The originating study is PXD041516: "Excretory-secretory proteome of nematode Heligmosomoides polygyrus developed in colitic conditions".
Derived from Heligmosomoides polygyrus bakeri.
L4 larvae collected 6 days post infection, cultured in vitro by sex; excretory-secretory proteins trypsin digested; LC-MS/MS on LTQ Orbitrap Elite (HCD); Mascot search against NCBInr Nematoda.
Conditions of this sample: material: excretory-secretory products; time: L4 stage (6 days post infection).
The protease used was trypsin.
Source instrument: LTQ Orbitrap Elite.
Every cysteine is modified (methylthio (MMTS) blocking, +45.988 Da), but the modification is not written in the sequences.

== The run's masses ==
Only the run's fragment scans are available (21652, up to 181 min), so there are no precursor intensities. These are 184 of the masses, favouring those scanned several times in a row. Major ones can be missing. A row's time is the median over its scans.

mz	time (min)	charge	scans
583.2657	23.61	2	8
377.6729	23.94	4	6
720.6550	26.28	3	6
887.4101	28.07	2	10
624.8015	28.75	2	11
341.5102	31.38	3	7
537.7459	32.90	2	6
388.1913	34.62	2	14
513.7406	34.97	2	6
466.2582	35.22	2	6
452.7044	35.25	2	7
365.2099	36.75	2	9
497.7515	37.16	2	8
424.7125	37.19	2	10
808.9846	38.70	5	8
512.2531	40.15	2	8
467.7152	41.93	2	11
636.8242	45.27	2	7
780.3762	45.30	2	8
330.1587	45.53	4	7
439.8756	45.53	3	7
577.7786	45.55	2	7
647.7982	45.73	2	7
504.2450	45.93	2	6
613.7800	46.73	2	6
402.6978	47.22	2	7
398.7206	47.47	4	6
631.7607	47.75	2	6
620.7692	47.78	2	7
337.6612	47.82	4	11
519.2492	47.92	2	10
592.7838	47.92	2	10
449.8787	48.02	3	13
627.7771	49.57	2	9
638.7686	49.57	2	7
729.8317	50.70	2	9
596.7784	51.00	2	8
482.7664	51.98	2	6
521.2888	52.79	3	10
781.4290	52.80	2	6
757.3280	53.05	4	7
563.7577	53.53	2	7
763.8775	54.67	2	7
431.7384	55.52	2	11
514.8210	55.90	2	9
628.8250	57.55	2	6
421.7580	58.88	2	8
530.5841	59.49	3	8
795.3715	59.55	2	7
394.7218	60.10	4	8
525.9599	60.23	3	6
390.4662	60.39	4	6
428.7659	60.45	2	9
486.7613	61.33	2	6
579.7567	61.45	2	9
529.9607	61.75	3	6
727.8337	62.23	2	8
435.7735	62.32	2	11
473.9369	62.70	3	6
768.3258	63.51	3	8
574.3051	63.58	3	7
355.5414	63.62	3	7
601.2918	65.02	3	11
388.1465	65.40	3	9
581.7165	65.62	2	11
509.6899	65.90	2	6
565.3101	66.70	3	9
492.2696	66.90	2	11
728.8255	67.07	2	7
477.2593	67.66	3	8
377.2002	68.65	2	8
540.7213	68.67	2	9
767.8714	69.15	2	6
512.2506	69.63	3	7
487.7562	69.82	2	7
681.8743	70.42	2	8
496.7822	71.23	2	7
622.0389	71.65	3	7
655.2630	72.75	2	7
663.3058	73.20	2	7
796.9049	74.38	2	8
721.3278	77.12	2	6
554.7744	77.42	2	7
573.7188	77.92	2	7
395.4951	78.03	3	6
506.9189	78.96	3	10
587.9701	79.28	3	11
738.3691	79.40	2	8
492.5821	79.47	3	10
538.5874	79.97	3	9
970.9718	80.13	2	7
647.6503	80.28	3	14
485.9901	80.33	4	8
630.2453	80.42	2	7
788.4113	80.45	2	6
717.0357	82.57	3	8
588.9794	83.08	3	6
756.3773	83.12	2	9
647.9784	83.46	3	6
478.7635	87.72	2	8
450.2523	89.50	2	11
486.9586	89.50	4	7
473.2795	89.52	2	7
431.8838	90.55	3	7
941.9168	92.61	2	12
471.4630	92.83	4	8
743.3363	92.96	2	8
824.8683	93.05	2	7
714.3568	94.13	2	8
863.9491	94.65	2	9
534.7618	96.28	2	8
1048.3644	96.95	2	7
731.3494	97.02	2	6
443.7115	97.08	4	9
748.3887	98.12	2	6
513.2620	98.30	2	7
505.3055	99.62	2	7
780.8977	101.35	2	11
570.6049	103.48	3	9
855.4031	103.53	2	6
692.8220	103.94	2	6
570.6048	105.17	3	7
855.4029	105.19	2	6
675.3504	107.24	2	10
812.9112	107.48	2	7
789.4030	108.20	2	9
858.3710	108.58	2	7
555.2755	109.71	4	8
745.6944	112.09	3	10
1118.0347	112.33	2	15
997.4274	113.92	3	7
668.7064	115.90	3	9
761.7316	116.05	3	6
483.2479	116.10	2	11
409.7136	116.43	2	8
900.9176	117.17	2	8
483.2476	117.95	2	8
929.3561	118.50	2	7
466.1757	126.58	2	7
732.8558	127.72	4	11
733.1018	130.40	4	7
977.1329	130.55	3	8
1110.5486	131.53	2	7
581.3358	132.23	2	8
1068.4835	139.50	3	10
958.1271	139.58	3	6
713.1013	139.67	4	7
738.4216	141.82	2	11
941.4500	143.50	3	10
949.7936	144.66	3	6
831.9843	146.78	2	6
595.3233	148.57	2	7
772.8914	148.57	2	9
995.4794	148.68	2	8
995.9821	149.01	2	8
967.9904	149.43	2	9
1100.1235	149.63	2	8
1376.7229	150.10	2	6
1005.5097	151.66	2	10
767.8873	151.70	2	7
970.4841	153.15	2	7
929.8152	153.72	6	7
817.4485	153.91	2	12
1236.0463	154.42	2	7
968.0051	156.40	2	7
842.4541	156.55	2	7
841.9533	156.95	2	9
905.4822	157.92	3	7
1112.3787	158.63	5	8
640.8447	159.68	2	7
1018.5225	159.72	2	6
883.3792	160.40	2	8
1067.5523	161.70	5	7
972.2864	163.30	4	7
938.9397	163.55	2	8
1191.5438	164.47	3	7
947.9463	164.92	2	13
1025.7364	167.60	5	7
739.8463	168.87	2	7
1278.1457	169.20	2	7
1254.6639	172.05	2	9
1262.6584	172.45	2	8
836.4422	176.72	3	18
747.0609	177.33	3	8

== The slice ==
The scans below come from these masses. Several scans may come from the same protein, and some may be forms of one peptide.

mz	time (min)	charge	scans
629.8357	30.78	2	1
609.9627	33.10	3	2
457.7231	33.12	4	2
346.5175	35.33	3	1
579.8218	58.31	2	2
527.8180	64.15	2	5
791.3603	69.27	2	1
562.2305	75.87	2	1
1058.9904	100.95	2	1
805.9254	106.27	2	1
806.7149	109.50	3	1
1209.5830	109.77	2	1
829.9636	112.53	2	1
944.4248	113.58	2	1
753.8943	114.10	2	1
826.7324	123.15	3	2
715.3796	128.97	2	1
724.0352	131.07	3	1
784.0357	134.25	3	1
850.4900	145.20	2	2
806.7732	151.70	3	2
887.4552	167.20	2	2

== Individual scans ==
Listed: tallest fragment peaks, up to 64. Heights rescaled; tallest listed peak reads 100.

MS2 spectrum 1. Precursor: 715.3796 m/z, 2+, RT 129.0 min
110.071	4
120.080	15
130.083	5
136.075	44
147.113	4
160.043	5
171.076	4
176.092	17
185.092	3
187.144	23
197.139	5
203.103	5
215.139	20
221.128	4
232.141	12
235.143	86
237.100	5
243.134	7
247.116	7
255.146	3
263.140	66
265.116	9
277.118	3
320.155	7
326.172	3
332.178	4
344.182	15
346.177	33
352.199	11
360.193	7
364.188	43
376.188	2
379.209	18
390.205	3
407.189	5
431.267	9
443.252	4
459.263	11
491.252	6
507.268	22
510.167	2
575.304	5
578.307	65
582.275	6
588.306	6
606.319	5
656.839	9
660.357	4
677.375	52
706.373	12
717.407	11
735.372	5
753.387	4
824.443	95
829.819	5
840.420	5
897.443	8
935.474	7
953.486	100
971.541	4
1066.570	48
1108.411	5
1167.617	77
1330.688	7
Assigned peaks: y2 +GR (232.141), y3 +F (379.209), y4 +Q (507.268), y5 +A (578.307), y6 +V (677.375), y7 +F (824.443), y8 +E (953.486), y9 +L (1066.570), y10 +T (1167.617), y11 +Y (1330.688), b2 +VY (263.140), b3 +T (364.188), b5 +LE (606.319), b6 +F (753.387), y8-H2O (935.474), y10-H2O^2+ (575.304), y11-H2O^2+ (656.839), b3-H2O (346.177), b4-H2O (459.263), b5-H2O (588.306), b6-H2O (735.372), a2 (235.143), p-H2O^2+ (706.373), int TL-CO (187.144), int TL (215.139), int LE (243.134), int EF (277.118), int TLE-H2O (326.172), int TLE (344.182), int EFV (376.188), int LEF (390.205), int TLEF (491.252), imm(F) (120.080), imm(Y) (136.075)
Plausible peptides:
  VYTLEFVAQFGR, 0.99
Source protein: Galectin (HPBE_LOCUS24839, A0A183GQ70)

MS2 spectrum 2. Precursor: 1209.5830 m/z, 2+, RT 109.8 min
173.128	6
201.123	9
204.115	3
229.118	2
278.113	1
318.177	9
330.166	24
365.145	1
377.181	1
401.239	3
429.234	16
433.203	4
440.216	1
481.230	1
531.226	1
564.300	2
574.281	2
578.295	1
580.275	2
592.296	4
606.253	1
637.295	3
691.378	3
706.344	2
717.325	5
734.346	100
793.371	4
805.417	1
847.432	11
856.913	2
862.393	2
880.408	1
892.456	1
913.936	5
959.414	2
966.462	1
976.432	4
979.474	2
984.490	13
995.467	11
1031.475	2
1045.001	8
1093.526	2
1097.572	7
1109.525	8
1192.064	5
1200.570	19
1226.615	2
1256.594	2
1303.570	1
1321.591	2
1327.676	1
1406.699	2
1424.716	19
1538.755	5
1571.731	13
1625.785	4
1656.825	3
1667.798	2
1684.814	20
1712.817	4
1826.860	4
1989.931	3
Assigned peaks: y3 +NGK (318.177), y4 +D (433.203), y5 +F (580.275), y6 +G (637.295), y7 +P (734.346), y8 +I (847.432), y9 +H (984.490), y10 +I (1097.572), y11 +E (1226.615), y13 +PT (1424.716), y14 +N (1538.755), y15 +S (1625.785), y16 +S (1712.817), y16^2+ (856.913), y17 +N (1826.860), y17^2+ (913.936), y18 +Y (1989.931), y18^2+ (995.467), y19^2+ +V (1045.001), y20^2+ +E (1109.525), b2 +SI (201.123), b3 +E (330.166), b4 +V (429.234), b5 +Y (592.296), b6 +N (706.344), b7 +S (793.371), b8 +S (880.408), b12 (1321.591), b14 +IH (1571.731), b15 +I (1684.814), y7-NH3 (717.325), y13-H2O (1406.699), b5-H2O (574.281), b8-H2O (862.393), b9-H2O (976.432), b12-H2O (1303.570), b15-NH3 (1667.798), a2 (173.128), a4 (401.239), a5 (564.300), a15 (1656.825), p-H2O^2+ (1200.570), int EV (229.118), int YN (278.113), int YNS (365.145), int VYN (377.181), int PTEIH (578.295), int PTEIHI (691.378)
Plausible peptides:
  SIEVYNSSNPTEIHIPGFDNGK, 0.99
Source protein: Galectin (HPBE_LOCUS24839, A0A183GQ70)

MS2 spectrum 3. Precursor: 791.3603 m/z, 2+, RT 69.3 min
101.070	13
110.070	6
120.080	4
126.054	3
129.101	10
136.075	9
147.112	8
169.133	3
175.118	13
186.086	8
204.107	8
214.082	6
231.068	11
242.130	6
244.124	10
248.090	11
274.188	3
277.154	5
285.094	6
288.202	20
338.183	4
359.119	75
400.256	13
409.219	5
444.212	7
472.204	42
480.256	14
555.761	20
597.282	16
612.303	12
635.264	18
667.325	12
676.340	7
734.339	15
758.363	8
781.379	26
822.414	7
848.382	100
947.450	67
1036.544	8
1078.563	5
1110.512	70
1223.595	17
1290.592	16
Assigned peaks: y1 +R (175.118), y2 +Y (338.183), y3 +A (409.219), y5 +GM (597.282), y9 (947.450), y10 +Y (1110.512), y10^2+ (555.761), y11 +L (1223.595), y11^2+ (612.303), y12^2+ +Q (676.340), b3 +DDQ (359.119), b4 +L (472.204), b5 +Y (635.264), b6 +V (734.339), b8 +GG (848.382), a4 (444.212), int LY (277.154), imm(Q) (101.070), imm(H) (110.070), imm(Y) (136.075)
Plausible peptides:
  DDQLYVGGHGMAYR, 0.99
Source protein: Apyrase-1 isoform 2 (apy-1.2, G4WZX5)

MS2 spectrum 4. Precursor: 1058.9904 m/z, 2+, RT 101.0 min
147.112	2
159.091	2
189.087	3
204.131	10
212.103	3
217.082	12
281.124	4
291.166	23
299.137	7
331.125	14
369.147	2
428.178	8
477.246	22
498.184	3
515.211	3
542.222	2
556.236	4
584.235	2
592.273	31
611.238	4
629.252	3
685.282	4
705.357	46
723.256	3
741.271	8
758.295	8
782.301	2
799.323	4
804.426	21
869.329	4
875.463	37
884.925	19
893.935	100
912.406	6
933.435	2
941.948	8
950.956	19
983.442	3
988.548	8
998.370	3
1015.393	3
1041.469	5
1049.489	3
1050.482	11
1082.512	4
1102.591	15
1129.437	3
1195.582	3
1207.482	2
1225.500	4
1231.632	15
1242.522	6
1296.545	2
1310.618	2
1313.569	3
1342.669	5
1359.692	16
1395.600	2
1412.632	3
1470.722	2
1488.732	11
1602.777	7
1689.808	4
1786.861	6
Assigned peaks: y1 +K (147.112), y3 +SG (291.166), y4 +W (477.246), y5 +D (592.273), y6 +L (705.357), y7 +V (804.426), y8 +A (875.463), y9 +I (988.548), y10 +N (1102.591), y11 +E (1231.632), y12 +Q (1359.692), y13 +E (1488.732), y14 +N (1602.777), y15 +S (1689.808), y16 +P (1786.861), y16^2+ (893.935), y17^2+ +N (950.956), b2 +SE (217.082), b3 +N (331.125), b4 +P (428.178), b5 +S (515.211), b6 +N (629.252), b7 +E (758.295), b9 +QE (1015.393), b10 +N (1129.437), b11 +I (1242.522), b12 +A (1313.569), b13 +V (1412.632), y12-NH3 (1342.669), y13-H2O (1470.722), y16-H2O^2+ (884.925), y17-H2O^2+ (941.948), b5-NH3 (498.184), b6-H2O (611.238), b7-NH3 (741.271), b8-NH3 (869.329), b9-NH3 (998.370), b11-NH3 (1225.500), b12-NH3 (1296.545), b13-NH3 (1395.600), a2 (189.087), p-NH3^2+ (1050.482), int NP (212.103), int NPS-H2O (281.124), int NPS (299.137), int PSNEQ (556.236), int PSNEQE (685.282), imm(W) (159.091)
Plausible peptides:
  SENPSNEQENIAVLDWSGK, 0.99
Source protein: Complement factor H-like (HPBE_LOCUS17611, A0A3P8EAW3)

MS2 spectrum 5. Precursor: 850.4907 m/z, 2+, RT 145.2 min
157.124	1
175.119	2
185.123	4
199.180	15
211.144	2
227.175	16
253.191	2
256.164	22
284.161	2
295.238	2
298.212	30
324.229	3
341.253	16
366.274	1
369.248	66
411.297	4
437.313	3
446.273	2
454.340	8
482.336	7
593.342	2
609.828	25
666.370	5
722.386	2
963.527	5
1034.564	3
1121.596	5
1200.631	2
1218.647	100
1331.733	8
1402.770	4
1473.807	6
Assigned peaks: y1 +R (175.119), y4 +SAI (446.273), y5 +F (593.342), y6 +E (722.386), y8 +LQ (963.527), y9 +A (1034.564), y10 +S (1121.596), y11 +P (1218.647), y11^2+ (609.828), y12 +L (1331.733), y12^2+ (666.370), y13 +A (1402.770), y14 +A (1473.807), b2 +LI (227.175), b3 +A (298.212), b4 +A (369.248), b5 +L (482.336), y11-H2O (1200.631), a2 (199.180), a4 (341.253), a5 (454.340), int LP (211.144), int IAA (256.164)
Plausible peptides:
  LIAALPSALQEFSAIR, 0.99
Source protein: DUF148 domain-containing protein (HPBE_LOCUS27329, A0A183GXB0)

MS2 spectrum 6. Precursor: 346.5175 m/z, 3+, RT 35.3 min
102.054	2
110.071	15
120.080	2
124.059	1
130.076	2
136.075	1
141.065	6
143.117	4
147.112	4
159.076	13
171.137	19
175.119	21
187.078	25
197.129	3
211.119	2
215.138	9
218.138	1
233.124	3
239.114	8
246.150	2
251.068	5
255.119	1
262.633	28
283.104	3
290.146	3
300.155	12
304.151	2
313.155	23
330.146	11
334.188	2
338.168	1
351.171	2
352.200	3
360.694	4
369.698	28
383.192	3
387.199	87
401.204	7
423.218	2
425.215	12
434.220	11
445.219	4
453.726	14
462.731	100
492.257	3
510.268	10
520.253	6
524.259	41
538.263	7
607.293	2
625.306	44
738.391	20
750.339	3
Assigned peaks: y1 +R (175.119), y2 +D (290.146), y3 +P (387.199), y4 +H (524.259), y4^2+ (262.633), y5 +T (625.306), y5^2+ (313.155), y6 +L (738.391), y6^2+ (369.698), y7^2+ +E (434.220), y8^2+ +G (462.731), b3 +IGE (300.155), y5-H2O (607.293), y5-H2O^2+ (304.151), y6-H2O^2+ (360.694), y7-H2O^2+ (425.215), y8-H2O^2+ (453.726), a2 (143.117), int LT-H2O (197.129), int TH-CO (211.119), int LT (215.138), int TH (239.114), int LTH-H2O (334.188), int LTH (352.200), int GELT (401.204), imm(E) (102.054), imm(H) (110.071)
Plausible peptides:
  IGELTHPDR, 0.99
Source protein: Apyrase-1 isoform 2 (apy-1.2, G4WZX5)

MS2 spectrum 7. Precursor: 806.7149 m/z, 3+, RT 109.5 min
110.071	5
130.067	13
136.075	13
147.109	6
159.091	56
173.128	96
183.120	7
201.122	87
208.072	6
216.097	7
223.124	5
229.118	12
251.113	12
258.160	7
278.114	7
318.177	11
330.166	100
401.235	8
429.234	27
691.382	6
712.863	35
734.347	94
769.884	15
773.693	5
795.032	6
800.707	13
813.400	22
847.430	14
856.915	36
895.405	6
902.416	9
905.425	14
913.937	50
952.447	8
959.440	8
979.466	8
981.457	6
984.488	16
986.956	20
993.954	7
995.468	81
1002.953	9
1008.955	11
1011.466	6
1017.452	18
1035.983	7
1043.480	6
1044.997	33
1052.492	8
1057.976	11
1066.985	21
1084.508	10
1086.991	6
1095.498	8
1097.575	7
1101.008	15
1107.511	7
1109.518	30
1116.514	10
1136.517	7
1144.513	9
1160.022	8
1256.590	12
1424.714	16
The same neutral mass as scan 2, in a different charge state and at about the same time. Recurring here: scan 2's y9, y10, y13, y16^2+, y17^2+, y18^2+, y19^2+ and y20^2+.
Assigned peaks: y3 +NGK (318.177), y7 (734.347), y8 +I (847.430), y9 +H (984.488), y10 +I (1097.575), y13 +PTE (1424.714), y13^2+ (712.863), y14^2+ +N (769.884), y15^2+ +S (813.400), y16^2+ +S (856.915), y17^2+ +N (913.937), y18^2+ +Y (995.468), y19^2+ +V (1044.997), y20^2+ +E (1109.518), b2 +SI (201.122), b3 +E (330.166), b4 +V (429.234), y17-NH3^2+ (905.425), y18-NH3^2+ (986.956), y20-NH3^2+ (1101.008), a2 (173.128), int EV (229.118), int YN (278.114), int PTEIHI (691.382), imm(H) (110.071), imm(Y) (136.075)
Plausible peptides:
  SIEVYNSSNPTEIHIPGFDNGK, 0.90
Source protein: Galectin (HPBE_LOCUS24839, A0A183GQ70)

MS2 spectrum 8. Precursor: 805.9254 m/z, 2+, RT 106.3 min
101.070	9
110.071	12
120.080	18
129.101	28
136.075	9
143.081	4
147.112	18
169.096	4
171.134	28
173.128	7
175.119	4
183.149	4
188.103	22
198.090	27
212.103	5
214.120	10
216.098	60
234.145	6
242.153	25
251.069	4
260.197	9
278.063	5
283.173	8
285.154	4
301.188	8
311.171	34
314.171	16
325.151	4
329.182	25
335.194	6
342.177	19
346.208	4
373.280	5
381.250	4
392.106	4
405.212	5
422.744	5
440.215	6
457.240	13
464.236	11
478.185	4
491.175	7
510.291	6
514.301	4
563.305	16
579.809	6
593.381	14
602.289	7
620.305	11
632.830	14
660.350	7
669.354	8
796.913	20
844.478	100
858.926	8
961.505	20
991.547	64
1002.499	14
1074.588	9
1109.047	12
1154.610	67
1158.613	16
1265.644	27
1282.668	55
Assigned peaks: y1 +K (147.112), y2 +S (234.145), y3 +T (335.194), y4 +E (464.236), y5 +V (563.305), y8 +PAI (844.478), y8^2+ (422.744), y9 +F (991.547), y10 +Y (1154.610), y11 +Q (1282.668), b2 +NT (216.098), b3 +I (329.182), b4 +Q (457.240), b5 +Y (620.305), y1-H2O (129.101), y11-NH3 (1265.644), y11-H2O^2+ (632.830), b2-H2O (198.090), b3-H2O (311.171), b4-NH3 (440.215), b5-H2O (602.289), a2 (188.103), a3 (301.188), p-H2O^2+ (796.913), int PA (169.096), int PAIV (381.250), int IQY (405.212), int PAIVE (510.291), imm(Q) (101.070), imm(F) (120.080), imm(Y) (136.075)
Plausible peptides:
  NTIQYFPAIVETSK, 0.99
Source protein: Isochorismatase domain-containing protein 1 (HPBE_LOCUS24961, A0A183GQJ2)

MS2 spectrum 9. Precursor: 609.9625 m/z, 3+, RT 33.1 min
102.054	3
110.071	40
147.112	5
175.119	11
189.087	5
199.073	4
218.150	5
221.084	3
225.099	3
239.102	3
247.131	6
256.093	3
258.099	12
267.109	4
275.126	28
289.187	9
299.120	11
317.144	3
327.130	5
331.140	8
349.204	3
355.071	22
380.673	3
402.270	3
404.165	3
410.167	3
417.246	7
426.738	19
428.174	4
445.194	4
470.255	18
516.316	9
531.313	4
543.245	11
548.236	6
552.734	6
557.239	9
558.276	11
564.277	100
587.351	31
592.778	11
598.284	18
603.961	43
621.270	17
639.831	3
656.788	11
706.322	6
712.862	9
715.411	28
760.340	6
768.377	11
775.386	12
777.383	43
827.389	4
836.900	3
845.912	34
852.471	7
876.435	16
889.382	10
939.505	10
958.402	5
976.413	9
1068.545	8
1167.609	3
Assigned peaks: y1 +R (175.119), y3 +LE (417.246), y4 +V (516.316), y5 +A (587.351), y6 +Q (715.411), y7 +H (852.471), y7^2+ (426.738), y8 +S (939.505), y8^2+ (470.255), y9 +E (1068.545), y10 +V (1167.609), y12^2+ +EQ (712.862), y13^2+ +E (777.383), y14^2+ +H (845.912), y14^3+ (564.277), b2 +HH (275.126), b3 +E (404.165), b4^2+ +E (267.109), b5^2+ +Q (331.140), b6 +V (760.340), b6^2+ (380.673), b7 +E (889.382), b7^2+ (445.194), b8 +S (976.413), b9^2+ +H (557.239), b10^2+ +Q (621.270), b11^2+ +A (656.788), b12^2+ +V (706.322), b14^2+ +LE (827.389), y6-H2O^2+ (349.204), y11-NH3^2+ (639.831), y13-H2O^2+ (768.377), y14-H2O^2+ (836.900), b8-H2O (958.402), b9-H2O^2+ (548.236), a2 (247.131), p-H2O^3+ (603.961), int SH (225.099), imm(E) (102.054), imm(H) (110.071)
Plausible peptides:
  HHEEQVESHQAVLER, 0.99
Source protein: ATPase inhibitor, mitochondrial (HPBE_LOCUS6337, A0A183FHQ9)

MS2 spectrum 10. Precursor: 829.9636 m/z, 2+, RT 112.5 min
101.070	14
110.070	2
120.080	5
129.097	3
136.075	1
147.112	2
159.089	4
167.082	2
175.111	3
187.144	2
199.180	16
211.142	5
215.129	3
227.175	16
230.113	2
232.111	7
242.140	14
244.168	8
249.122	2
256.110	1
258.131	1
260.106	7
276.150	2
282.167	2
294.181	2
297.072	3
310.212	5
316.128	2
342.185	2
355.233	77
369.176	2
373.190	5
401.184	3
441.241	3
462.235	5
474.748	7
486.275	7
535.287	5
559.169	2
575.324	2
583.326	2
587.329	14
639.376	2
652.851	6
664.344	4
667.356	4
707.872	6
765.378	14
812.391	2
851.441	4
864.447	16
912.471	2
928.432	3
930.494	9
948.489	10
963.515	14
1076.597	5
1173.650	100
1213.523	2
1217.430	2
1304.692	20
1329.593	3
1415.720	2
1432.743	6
Assigned peaks: y1 +K (147.112), y2 +P (244.168), y4 +QY (535.287), y6 +TE (765.378), y7 +V (864.447), y8 +V (963.515), y9 +I (1076.597), y10 +P (1173.650), y10^2+ (587.329), y11 +M (1304.692), y11^2+ (652.851), y12 +Q (1432.743), b2 +IL (227.175), b3 +Q (355.233), b4 +M (486.275), b5 +P (583.326), y12-NH3 (1415.720), y12-H2O^2+ (707.872), a2 (199.180), int PI (211.142), int QM-CO (232.111), int QM (260.106), int PIV (310.212), int MPI (342.185), int LQM (373.190), imm(Q) (101.070), imm(Y) (136.075)
Plausible peptides:
  ILQMPIVVTEQYPK, 0.99
Source protein: Isochorismatase domain-containing protein 1 (HPBE_LOCUS24961, A0A183GQJ2)

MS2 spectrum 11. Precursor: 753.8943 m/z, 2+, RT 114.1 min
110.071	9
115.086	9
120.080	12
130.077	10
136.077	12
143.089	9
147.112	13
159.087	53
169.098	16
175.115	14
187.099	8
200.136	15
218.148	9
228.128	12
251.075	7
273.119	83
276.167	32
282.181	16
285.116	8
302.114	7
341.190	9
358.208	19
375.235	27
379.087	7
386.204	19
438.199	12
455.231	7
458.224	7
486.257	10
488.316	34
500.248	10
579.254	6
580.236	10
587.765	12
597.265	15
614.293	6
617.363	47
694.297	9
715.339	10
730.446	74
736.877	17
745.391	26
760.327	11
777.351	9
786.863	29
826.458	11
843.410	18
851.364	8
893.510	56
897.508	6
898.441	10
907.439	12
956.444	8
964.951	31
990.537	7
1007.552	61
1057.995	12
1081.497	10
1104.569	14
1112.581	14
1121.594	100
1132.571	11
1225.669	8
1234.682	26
Assigned peaks: y2 +TR (276.167), y3 +V (375.235), y4 +L (488.316), y5 +E (617.363), y6 +L (730.446), y7 +Y (893.510), y8 +N (1007.552), y9 +N (1121.594), y10 +L (1234.682), b3 +TGN (273.119), b4 +L (386.204), b5 +N (500.248), b6 +N (614.293), b7 +Y (777.351), b10 +LEL (1132.571), y3-NH3 (358.208), y8-NH3 (990.537), y9-NH3 (1104.569), b6-NH3 (597.265), b7-NH3 (760.327), p-NH3^2+ (745.391), imm(Y) (136.077)
Plausible peptides:
  TGNLNNYLELVTR, 0.90
Source protein: ABC transporter substrate-binding protein (HPBE_LOCUS538, A0A183F2Z7)

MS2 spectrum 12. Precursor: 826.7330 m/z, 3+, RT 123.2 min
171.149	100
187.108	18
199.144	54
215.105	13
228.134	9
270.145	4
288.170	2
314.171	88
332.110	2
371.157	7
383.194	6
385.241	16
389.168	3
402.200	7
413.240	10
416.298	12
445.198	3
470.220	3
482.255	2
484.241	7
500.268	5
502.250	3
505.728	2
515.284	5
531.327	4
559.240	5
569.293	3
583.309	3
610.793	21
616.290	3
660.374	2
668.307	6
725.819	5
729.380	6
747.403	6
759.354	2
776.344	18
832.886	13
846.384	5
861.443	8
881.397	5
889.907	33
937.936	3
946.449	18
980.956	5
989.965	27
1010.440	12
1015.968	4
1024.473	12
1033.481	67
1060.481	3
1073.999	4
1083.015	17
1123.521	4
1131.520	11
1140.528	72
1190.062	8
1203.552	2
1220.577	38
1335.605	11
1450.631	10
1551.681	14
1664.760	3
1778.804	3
Assigned peaks: y3 +LRK (416.298), y4 +D (531.327), y5 +E (660.374), y6 +S (747.403), y7 +N (861.443), y8 +C (1010.440), y8^2+ (505.728), y9 +L (1123.521), y10 +P (1220.577), y10^2+ (610.793), y11 +D (1335.605), y11^2+ (668.307), y12 +D (1450.631), y12^2+ (725.819), y13 +T (1551.681), y13^2+ (776.344), y14 +L (1664.760), y14^2+ (832.886), y15 +N (1778.804), y15^2+ (889.907), y16^2+ +L (946.449), y17^2+ +S (989.965), y18^2+ +S (1033.481), y19^2+ +V (1083.015), y20^2+ +D (1140.528), y21^2+ +V (1190.062), b2 +VV (199.144), b3 +D (314.171), b4 +V (413.240), b5 +S (500.268), y10-NH3 (1203.552), y15-NH3^2+ (881.397), y16-NH3^2+ (937.936), y17-H2O^2+ (980.956), y18-H2O^2+ (1024.473), y20-H2O^2+ (1131.520), b6-H2O (569.293), a2 (171.149), int VS (187.108), int VD (215.105), int LN (228.134), int TDD (332.110), int DVSS (389.168), int SSLN (402.200)
Plausible peptides:
  VVDVSSLNLTDDPLCNSEDLRK, 0.99
Source protein: Ground-like domain-containing protein (HPBE_LOCUS9714, A0A183FPX0)

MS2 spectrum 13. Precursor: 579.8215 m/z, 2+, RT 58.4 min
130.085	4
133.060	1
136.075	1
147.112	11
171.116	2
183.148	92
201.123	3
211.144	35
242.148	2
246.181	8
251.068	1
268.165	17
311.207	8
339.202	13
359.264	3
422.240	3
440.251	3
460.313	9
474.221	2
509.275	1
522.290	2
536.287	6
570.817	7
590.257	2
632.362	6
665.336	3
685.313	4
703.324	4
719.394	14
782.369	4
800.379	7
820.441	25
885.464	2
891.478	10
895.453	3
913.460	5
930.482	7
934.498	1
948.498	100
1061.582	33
Assigned peaks: y1 +K (147.112), y2 +V (246.181), y3 +L (359.264), y4 +T (460.313), y6 +GD (632.362), y7 +S (719.394), y8 +T (820.441), y9 +A (891.478), y10 +G (948.498), y11 +L (1061.582), b2 +PL (211.144), b3 +G (268.165), b4 +A (339.202), b5 +T (440.251), b9 (800.379), b10 +L (913.460), y1-NH3 (130.085), y10-H2O (930.482), y11-H2O^2+ (522.290), b5-H2O (422.240), b6-H2O (509.275), b9-H2O (782.369), b10-H2O (895.453), a2 (183.148), a4 (311.207), a10 (885.464), p-H2O^2+ (570.817), int LGA (242.148)
Plausible peptides:
  PLGATSGDTLVK, 0.99
Source protein: Ubiquitin carboxyl-terminal hydrolase (HPBE_LOCUS12333, A0A3P8CUZ9)

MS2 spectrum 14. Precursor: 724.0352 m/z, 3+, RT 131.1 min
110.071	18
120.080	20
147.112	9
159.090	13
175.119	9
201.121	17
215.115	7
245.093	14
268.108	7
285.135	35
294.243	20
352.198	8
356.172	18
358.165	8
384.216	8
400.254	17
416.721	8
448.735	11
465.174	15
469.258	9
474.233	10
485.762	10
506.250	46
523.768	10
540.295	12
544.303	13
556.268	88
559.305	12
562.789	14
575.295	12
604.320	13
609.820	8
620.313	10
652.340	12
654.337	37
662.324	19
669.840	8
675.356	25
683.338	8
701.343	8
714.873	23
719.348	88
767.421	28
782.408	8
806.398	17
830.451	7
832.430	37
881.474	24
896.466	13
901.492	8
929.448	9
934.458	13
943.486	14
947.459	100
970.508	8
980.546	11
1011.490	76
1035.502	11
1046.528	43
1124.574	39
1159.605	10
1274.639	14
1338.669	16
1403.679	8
Assigned peaks: y1 +K (147.112), y5 (575.295), y6 +S (662.324), y7 +G (719.348), y8 +L (832.430), y8^2+ (416.721), y9 +D (947.459), y9^2+ (474.233), y10 +V (1046.528), y10^2+ (523.768), y11 +L (1159.605), y12 +D (1274.639), y13 +E (1403.679), y18^2+ (943.486), b2 +FH (285.135), b3 +A (356.172), b4 +L (469.258), b5 +A (540.295), b6 +N (654.337), b7 +I (767.421), b7^2+ (384.216), b8 +E (896.466), b8^2+ (448.735), b9 +D (1011.490), b9^2+ (506.250), b10 +L (1124.574), b10^2+ (562.789), b12 +VD (1338.669), b12^2+ (669.840), y7-H2O (701.343), y9-H2O (929.448), imm(H) (110.071), imm(F) (120.080)
Plausible peptides:
  FHALANIEDLVDLGSGSFHK, 0.99
Source protein: Ubiquitin carboxyl-terminal hydrolase (HPBE_LOCUS12333, A0A3P8CUZ9)

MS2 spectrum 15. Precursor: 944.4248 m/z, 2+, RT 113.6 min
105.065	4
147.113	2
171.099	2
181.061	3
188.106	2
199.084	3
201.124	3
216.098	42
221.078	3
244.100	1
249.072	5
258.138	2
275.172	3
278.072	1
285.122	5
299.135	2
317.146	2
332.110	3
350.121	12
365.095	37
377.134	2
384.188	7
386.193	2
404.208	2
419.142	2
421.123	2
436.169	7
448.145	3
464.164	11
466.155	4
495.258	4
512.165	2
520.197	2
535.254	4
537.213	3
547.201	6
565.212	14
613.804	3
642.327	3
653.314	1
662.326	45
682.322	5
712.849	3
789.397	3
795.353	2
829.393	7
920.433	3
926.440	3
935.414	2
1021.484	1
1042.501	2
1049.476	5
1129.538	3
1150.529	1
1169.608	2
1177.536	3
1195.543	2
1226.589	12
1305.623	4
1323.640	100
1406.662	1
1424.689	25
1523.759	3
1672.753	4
Assigned peaks: y1 +K (147.113), y2 +Q (275.172), y4 +ME (535.254), y5 +F (682.322), y6 +F (829.393), y8 +NV (1042.501), y9 +S (1129.538), y10 +P (1226.589), y10^2+ (613.804), y11 +P (1323.640), y11^2+ (662.326), y12 +T (1424.689), y12^2+ (712.849), y13 +V (1523.759), y14 +C (1672.753), b2 +SQ (216.098), b3 +C (365.095), b4 +V (464.164), b5 +T (565.212), y11-H2O (1305.623), y11-H2O^2+ (653.314), b5-H2O (547.201), a4 (436.169), a5 (537.213), p-H2O^2+ (935.414), int VT (201.124), int CV-CO (221.078), int CV (249.072), int PSN (299.135), int CVT-H2O (332.110), int CVT (350.121), int QCV (377.134), int PPSNV (495.258), int PPSNVF (642.327)
Plausible peptides:
  SQCVTPPSNVFFMEQK, 0.99
Source protein: Ubiquitin carboxyl-terminal hydrolase (HPBE_LOCUS12333, A0A3P8CUZ9)

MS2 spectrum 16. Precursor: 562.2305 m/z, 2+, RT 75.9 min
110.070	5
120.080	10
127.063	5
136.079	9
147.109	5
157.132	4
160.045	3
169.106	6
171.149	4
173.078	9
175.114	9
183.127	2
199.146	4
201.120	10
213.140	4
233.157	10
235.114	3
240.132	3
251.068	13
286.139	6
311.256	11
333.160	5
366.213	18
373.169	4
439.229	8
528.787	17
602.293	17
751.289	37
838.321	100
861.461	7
Assigned peaks: y3 +TYR (439.229), y4 +Y (602.293), y5 +C (751.289), y6 +S (838.321), b3 +GDI (286.139), b4 +S (373.169)
Plausible peptides:
  GDISCYTYR, 0.99
Source protein: Ground-like domain-containing protein (HPBE_LOCUS9714, A0A183FPX0)

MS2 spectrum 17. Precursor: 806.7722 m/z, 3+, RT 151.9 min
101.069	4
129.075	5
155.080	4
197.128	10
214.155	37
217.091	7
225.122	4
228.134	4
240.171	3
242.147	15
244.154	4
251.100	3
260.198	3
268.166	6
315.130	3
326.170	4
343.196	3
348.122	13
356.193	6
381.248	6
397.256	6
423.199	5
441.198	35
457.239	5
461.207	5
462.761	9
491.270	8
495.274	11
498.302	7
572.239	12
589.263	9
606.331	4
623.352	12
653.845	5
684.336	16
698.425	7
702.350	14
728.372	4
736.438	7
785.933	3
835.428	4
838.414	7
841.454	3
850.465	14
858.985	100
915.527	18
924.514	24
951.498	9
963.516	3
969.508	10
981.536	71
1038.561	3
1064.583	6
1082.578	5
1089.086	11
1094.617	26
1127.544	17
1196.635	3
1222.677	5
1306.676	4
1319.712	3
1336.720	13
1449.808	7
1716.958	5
Assigned peaks: y2 +LK (260.198), y3 +H (397.256), y4 +T (498.302), y6 +SL (698.425), y8 +PE (924.514), y8^2+ (462.761), y9 +G (981.536), y9^2+ (491.270), y10 +L (1094.617), y11 +Q (1222.677), y12 +N (1336.720), y13 +L (1449.808), y16 +PGI (1716.958), y16^2+ (858.985), y17^2+ +L (915.527), y19^2+ +DM (1038.561), y20^2+ +T (1089.086), b2 +QI (242.147), b3 +T (343.196), b5 +DM (589.263), b6 +L (702.350), b9 +PGI (969.508), b11 +LN (1196.635), y9-H2O (963.516), y16-NH3^2+ (850.465), b2-NH3 (225.122), b3-NH3 (326.170), b4-NH3 (441.198), b5-NH3 (572.239), b6-H2O (684.336), b8-H2O (838.414), b9-H2O (951.498), b10-H2O (1064.583), b12-H2O (1306.676), a1 (101.069), a2 (214.155), int PG (155.080), int LN (228.134), int LPG (268.166), int TDM (348.122), int LNQ (356.193), int LPGI (381.248), int ITDM (461.207), int PGILNQ (623.352)
Plausible peptides:
  QITDMLPGILNQLGPESLTHLK, 0.99
Source protein: Transcription factor BTF3 (HPBE_LOCUS24748, A0A183GPX9)

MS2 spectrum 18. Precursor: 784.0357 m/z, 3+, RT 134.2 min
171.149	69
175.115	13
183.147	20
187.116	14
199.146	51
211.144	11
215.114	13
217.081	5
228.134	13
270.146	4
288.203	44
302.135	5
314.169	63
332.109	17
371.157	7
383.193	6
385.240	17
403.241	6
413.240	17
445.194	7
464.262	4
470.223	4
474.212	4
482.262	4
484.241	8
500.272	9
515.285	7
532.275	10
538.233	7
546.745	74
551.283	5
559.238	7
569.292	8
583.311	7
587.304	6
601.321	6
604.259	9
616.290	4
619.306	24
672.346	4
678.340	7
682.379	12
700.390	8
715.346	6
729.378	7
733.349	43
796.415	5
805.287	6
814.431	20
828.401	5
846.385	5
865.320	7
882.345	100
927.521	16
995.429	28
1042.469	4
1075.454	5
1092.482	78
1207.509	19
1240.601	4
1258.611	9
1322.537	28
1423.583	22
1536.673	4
Against scan 12, the neutral mass is about 128.09 Da lighter. Recurring here: scan 12's b2, b3, b4 and b5. Shifted by that mass: scan 12's y3 to 288.203 (y2 here), y5 to 532.275 (y4 here), y6 to 619.306 (y5 here), y7 to 733.349 (y6 here), y8 to 882.345 (y7 here).
Assigned peaks: y2 +LR (288.203), y4 +ED (532.275), y5 +S (619.306), y6 +N (733.349), y7 +C (882.345), y8 +L (995.429), y9 +P (1092.482), y9^2+ (546.745), y10 +D (1207.509), y10^2+ (604.259), y11 +D (1322.537), y12 +T (1423.583), y13 +L (1536.673), b2 +VV (199.146), b3 +D (314.169), b4 +V (413.240), b5 +S (500.272), b6 +S (587.304), b7 +L (700.390), b8 +N (814.431), b9 +L (927.521), b12 +TDD (1258.611), y7-NH3 (865.320), y9-NH3 (1075.454), y9-NH3^2+ (538.233), b5-H2O (482.262), b6-H2O (569.292), b7-H2O (682.379), b8-H2O (796.415), b12-H2O (1240.601), a2 (171.149), int PL (211.144), int TD (217.081), int LN (228.134), int DVS (302.135), int TDD (332.109), int LTDD (445.194)
Plausible peptides:
  VVDVSSLNLTDDPLCNSEDLR, 0.99
Source protein: Ground-like domain-containing protein (HPBE_LOCUS9714, A0A183FPX0)

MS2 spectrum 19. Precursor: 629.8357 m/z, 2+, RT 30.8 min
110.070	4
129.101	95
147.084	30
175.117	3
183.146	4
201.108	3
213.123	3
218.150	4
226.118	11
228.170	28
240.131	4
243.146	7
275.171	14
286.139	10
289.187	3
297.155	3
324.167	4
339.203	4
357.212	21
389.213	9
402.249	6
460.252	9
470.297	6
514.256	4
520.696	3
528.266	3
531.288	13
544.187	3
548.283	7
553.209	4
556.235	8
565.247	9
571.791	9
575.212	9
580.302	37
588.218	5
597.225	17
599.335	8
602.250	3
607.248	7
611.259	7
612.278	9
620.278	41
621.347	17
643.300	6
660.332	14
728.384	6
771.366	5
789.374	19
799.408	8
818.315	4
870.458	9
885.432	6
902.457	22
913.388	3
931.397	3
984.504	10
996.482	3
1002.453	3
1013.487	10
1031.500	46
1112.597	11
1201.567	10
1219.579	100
Assigned peaks: y2 +KQ (275.171), y3 +N (389.213), y4 +A (460.252), y5 +A (531.288), y6 +E (660.332), y7 +E (789.374), y8 +L (902.457), y9 +E (1031.500), y10^2+ +K (580.302), b2 +VK (228.170), b3 +E (357.212), b4 +L (470.297), b5 +E (599.335), b6 +E (728.384), b8 +AA (870.458), b9 +N (984.504), b10 +K (1112.597), y5-NH3 (514.256), y6-NH3 (643.300), y7-H2O (771.366), y8-NH3 (885.432), y9-H2O (1013.487), y10-NH3^2+ (571.791), b3-H2O (339.203), b10-NH3^2+ (548.283), int NK (243.146)
Plausible peptides:
  VKELEEAANKQ, 0.99
Source protein: ATPase inhibitor, mitochondrial (HPBE_LOCUS6337, A0A183FHQ9)

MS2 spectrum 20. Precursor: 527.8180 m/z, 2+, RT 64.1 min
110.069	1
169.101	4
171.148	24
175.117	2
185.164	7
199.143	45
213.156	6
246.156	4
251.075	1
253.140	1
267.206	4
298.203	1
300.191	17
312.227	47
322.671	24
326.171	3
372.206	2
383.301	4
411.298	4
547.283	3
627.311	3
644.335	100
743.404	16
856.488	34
Assigned peaks: y1 +R (175.117), y2 +A (246.156), y5 +TAE (547.283), y6 +P (644.335), y6^2+ (322.671), y7 +V (743.404), y7^2+ (372.206), y8 +L (856.488), b2 +VV (199.143), b3 +L (312.227), b4 +V (411.298), y6-NH3 (627.311), a2 (171.148), a4 (383.301)
Plausible peptides:
  VVLVPTAEAR, 0.99
Source protein: Galectin (HPBE_LOCUS24839, A0A183GQ70)

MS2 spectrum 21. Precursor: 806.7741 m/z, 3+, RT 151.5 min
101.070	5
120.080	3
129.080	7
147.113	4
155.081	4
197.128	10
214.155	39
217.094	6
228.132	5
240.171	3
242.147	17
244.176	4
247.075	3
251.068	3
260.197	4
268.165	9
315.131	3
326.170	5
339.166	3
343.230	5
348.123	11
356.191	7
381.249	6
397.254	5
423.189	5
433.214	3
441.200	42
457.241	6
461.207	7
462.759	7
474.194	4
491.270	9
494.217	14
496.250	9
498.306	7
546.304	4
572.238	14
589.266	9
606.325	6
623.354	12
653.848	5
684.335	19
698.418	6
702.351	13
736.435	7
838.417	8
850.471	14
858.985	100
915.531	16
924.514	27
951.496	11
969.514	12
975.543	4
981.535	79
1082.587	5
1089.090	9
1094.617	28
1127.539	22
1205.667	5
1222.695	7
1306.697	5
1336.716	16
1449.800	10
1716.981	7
Same precursor as scan 17 and at about the same time. The peaks in common include that scan's y10, y11, y12, y13, y16, y16^2+, y17^2+ and y20^2+.
Assigned peaks: y1 +K (147.113), y2 +L (260.197), y3 +H (397.254), y4 +T (498.306), y6 +SL (698.418), y8 +PE (924.514), y8^2+ (462.759), y9 +G (981.535), y9^2+ (491.270), y10 +L (1094.617), y11 +Q (1222.695), y12 +N (1336.716), y13 +L (1449.800), y16 +PGI (1716.981), y16^2+ (858.985), y17^2+ +L (915.531), y20^2+ +TDM (1089.090), b2 +QI (242.147), b5 +TDM (589.266), b6 +L (702.351), b9 +PGI (969.514), b10 +L (1082.587), y11-NH3 (1205.667), y16-NH3^2+ (850.471), b3-NH3 (326.170), b4-NH3 (441.200), b5-NH3 (572.238), b6-H2O (684.335), b8-H2O (838.417), b9-H2O (951.496), b12-H2O (1306.697), a1 (101.070), a2 (214.155), int PG (155.081), int LN (228.132), int DM (247.075), int LPG (268.165), int TDM (348.123), int LNQ (356.191), int LPGI (381.249), int ITDM (461.207), int PGILNQ (623.354)
Plausible peptides:
  QITDMLPGILNQLGPESLTHLK, 0.99
Source protein: Transcription factor BTF3 (HPBE_LOCUS24748, A0A183GPX9)

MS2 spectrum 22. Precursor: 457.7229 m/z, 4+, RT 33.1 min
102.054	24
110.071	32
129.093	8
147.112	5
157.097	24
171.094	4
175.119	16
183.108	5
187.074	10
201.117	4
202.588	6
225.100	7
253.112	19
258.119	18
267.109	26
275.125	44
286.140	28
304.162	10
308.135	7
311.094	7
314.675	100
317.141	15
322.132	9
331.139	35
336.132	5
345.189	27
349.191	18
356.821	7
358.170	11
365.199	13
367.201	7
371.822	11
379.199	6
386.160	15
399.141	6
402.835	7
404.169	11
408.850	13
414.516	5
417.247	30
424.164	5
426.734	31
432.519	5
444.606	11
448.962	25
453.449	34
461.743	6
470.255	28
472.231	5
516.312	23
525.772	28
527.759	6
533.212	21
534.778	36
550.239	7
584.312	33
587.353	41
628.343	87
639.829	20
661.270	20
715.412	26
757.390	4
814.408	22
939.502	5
The same neutral mass as scan 9, in a different charge state and at about the same time. The peaks in common include scan 9's b5^2+, y1, y3, y4, y5, y6, y8 and y8^2+.
Assigned peaks: y1 +R (175.119), y2 +E (304.162), y3 +L (417.247), y4 +V (516.312), y5 +A (587.353), y6 +Q (715.412), y8 +SH (939.502), y8^2+ (470.255), y9^2+ +E (534.778), y10^2+ +V (584.312), b2 +HH (275.125), b3 +E (404.169), b3^2+ (202.588), b4 +E (533.212), b4^2+ (267.109), b5 +Q (661.270), b5^2+ (331.139), b10^3+ (414.516), y8-NH3^2+ (461.743), y9-H2O^2+ (525.772), y11-NH3^2+ (639.829), b3-H2O (386.160), b5-H2O^2+ (322.132), int SH (225.100), imm(E) (102.054), imm(H) (110.071)
Plausible peptides:
  HHEEQVESHQAVLER, 0.99
Source protein: ATPase inhibitor, mitochondrial (HPBE_LOCUS6337, A0A183FHQ9)

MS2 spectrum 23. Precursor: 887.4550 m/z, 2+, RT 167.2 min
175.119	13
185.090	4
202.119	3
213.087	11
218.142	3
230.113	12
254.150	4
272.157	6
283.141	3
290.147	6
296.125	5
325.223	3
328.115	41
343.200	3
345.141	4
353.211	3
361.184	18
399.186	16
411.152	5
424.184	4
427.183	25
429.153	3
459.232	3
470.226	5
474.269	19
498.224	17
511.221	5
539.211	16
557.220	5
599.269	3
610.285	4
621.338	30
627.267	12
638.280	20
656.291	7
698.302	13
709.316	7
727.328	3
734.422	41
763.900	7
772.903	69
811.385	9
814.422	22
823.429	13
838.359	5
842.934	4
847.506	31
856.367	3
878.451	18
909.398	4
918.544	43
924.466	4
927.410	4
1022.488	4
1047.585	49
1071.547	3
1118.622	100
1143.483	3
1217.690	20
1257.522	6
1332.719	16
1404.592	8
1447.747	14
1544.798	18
Assigned peaks: y1 +R (175.119), y2 +D (290.147), y3 +A (361.184), y4 +L (474.269), y5 +F (621.338), y6 +L (734.422), y7 +I (847.506), y8 +A (918.544), y9 +E (1047.585), y10 +A (1118.622), y11 +V (1217.690), y12 +D (1332.719), y13 +D (1447.747), y14 +P (1544.798), y14^2+ (772.903), y15^2+ +T (823.429), b3 +AGT (230.113), b6 +PDD (557.220), b7 +V (656.291), b8 +A (727.328), b9 +E (856.367), b10 +A (927.410), y14-H2O^2+ (763.900), y15-H2O^2+ (814.422), y16-H2O^2+ (842.934), b5-H2O (424.184), b6-H2O (539.211), b7-H2O (638.280), b8-H2O (709.316), b9-H2O (838.359), b10-H2O (909.398), b11-H2O (1022.488), a3 (202.119), p-H2O^2+ (878.451), int PD (213.087), int PDD (328.115), int PDDV (427.183), int PDDVA (498.224), int PDDVAE (627.267)
Plausible peptides:
  AGTPDDVAEAILFLADR, 0.99
Source protein: SDR family oxidoreductase (HPBE_LOCUS17482, A0A183G6X5)

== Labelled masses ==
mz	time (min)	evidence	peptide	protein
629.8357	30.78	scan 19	VKELEEAANKQ	ATPase inhibitor, mitochondrial (A0A183FHQ9)
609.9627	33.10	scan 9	HHEEQVESHQAVLER	ATPase inhibitor, mitochondrial (A0A183FHQ9)
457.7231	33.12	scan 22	HHEEQVESHQAVLER	ATPase inhibitor, mitochondrial (A0A183FHQ9)
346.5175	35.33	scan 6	IGELTHPDR	apy-1.2
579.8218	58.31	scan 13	PLGATSGDTLVK	Ubiquitin carboxyl-terminal hydrolase (A0A3P8CUZ9)
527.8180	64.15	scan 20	VVLVPTAEAR	Galectin (A0A183GQ70)
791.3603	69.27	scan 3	DDQLYVGGHGMAYR	apy-1.2
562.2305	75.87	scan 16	GDISCYTYR	Ground-like domain-containing protein (A0A183FPX0)
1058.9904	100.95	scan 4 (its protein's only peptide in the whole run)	SENPSNEQENIAVLDWSGK	Complement factor H-like (A0A3P8EAW3) (rests on one peptide)
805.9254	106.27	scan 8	NTIQYFPAIVETSK	Isochorismatase domain-containing protein 1 (A0A183GQJ2)
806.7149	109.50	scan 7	SIEVYNSSNPTEIHIPGFDNGK	Galectin (A0A183GQ70)
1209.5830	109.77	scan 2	SIEVYNSSNPTEIHIPGFDNGK	Galectin (A0A183GQ70)
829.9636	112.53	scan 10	ILQMPIVVTEQYPK	Isochorismatase domain-containing protein 1 (A0A183GQJ2)
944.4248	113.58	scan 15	SQCVTPPSNVFFMEQK	Ubiquitin carboxyl-terminal hydrolase (A0A3P8CUZ9)
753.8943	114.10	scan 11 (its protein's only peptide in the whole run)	TGNLNNYLELVTR	ABC transporter substrate-binding protein (A0A183F2Z7) (rests on one peptide)
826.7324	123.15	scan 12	VVDVSSLNLTDDPLCNSEDLRK	Ground-like domain-containing protein (A0A183FPX0)
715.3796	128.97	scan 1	VYTLEFVAQFGR	Galectin (A0A183GQ70)
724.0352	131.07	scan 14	FHALANIEDLVDLGSGSFHK	Ubiquitin carboxyl-terminal hydrolase (A0A3P8CUZ9)
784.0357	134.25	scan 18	VVDVSSLNLTDDPLCNSEDLR	Ground-like domain-containing protein (A0A183FPX0)
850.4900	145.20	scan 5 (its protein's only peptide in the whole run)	LIAALPSALQEFSAIR	DUF148 domain-containing protein (A0A183GXB0) (rests on one peptide)
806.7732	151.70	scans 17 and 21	QITDMLPGILNQLGPESLTHLK	Transcription factor BTF3 (A0A183GPX9)
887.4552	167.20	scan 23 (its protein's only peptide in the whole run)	AGTPDDVAEAILFLADR	SDR family oxidoreductase (A0A183G6X5) (rests on one peptide)

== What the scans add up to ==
- Scans 1, 2, 7 and 20: 3 peptides of Galectin (HPBE_LOCUS24839, A0A183GQ70). These scans cover residues 10-31, 35-44 and 76-87 of its 126 residues.
- Scans 3 and 6: 2 peptides of Apyrase-1 isoform 2 (apy-1.2, G4WZX5). These scans cover residues 158-171 and 272-280 of its 340 residues.
- Scans 8 and 10: 2 peptides of Isochorismatase domain-containing protein 1 (HPBE_LOCUS24961, A0A183GQJ2). These scans cover residues 58-71 and 79-92 of its 161 residues.
- Scans 9, 19 and 22: 2 peptides of ATPase inhibitor, mitochondrial (HPBE_LOCUS6337, A0A183FHQ9). These scans cover residues 78-92 and 97-107 of its 107 residues.
- Scans 12, 16 and 18: 3 peptides of Ground-like domain-containing protein (HPBE_LOCUS9714, A0A183FPX0). These scans cover residues 61-82 and 168-176 of its 178 residues.
- Scans 13, 14 and 15: 3 peptides of Ubiquitin carboxyl-terminal hydrolase (HPBE_LOCUS12333, A0A3P8CUZ9). These scans cover residues 74-89, 100-119 and 159-170 of its 399 residues.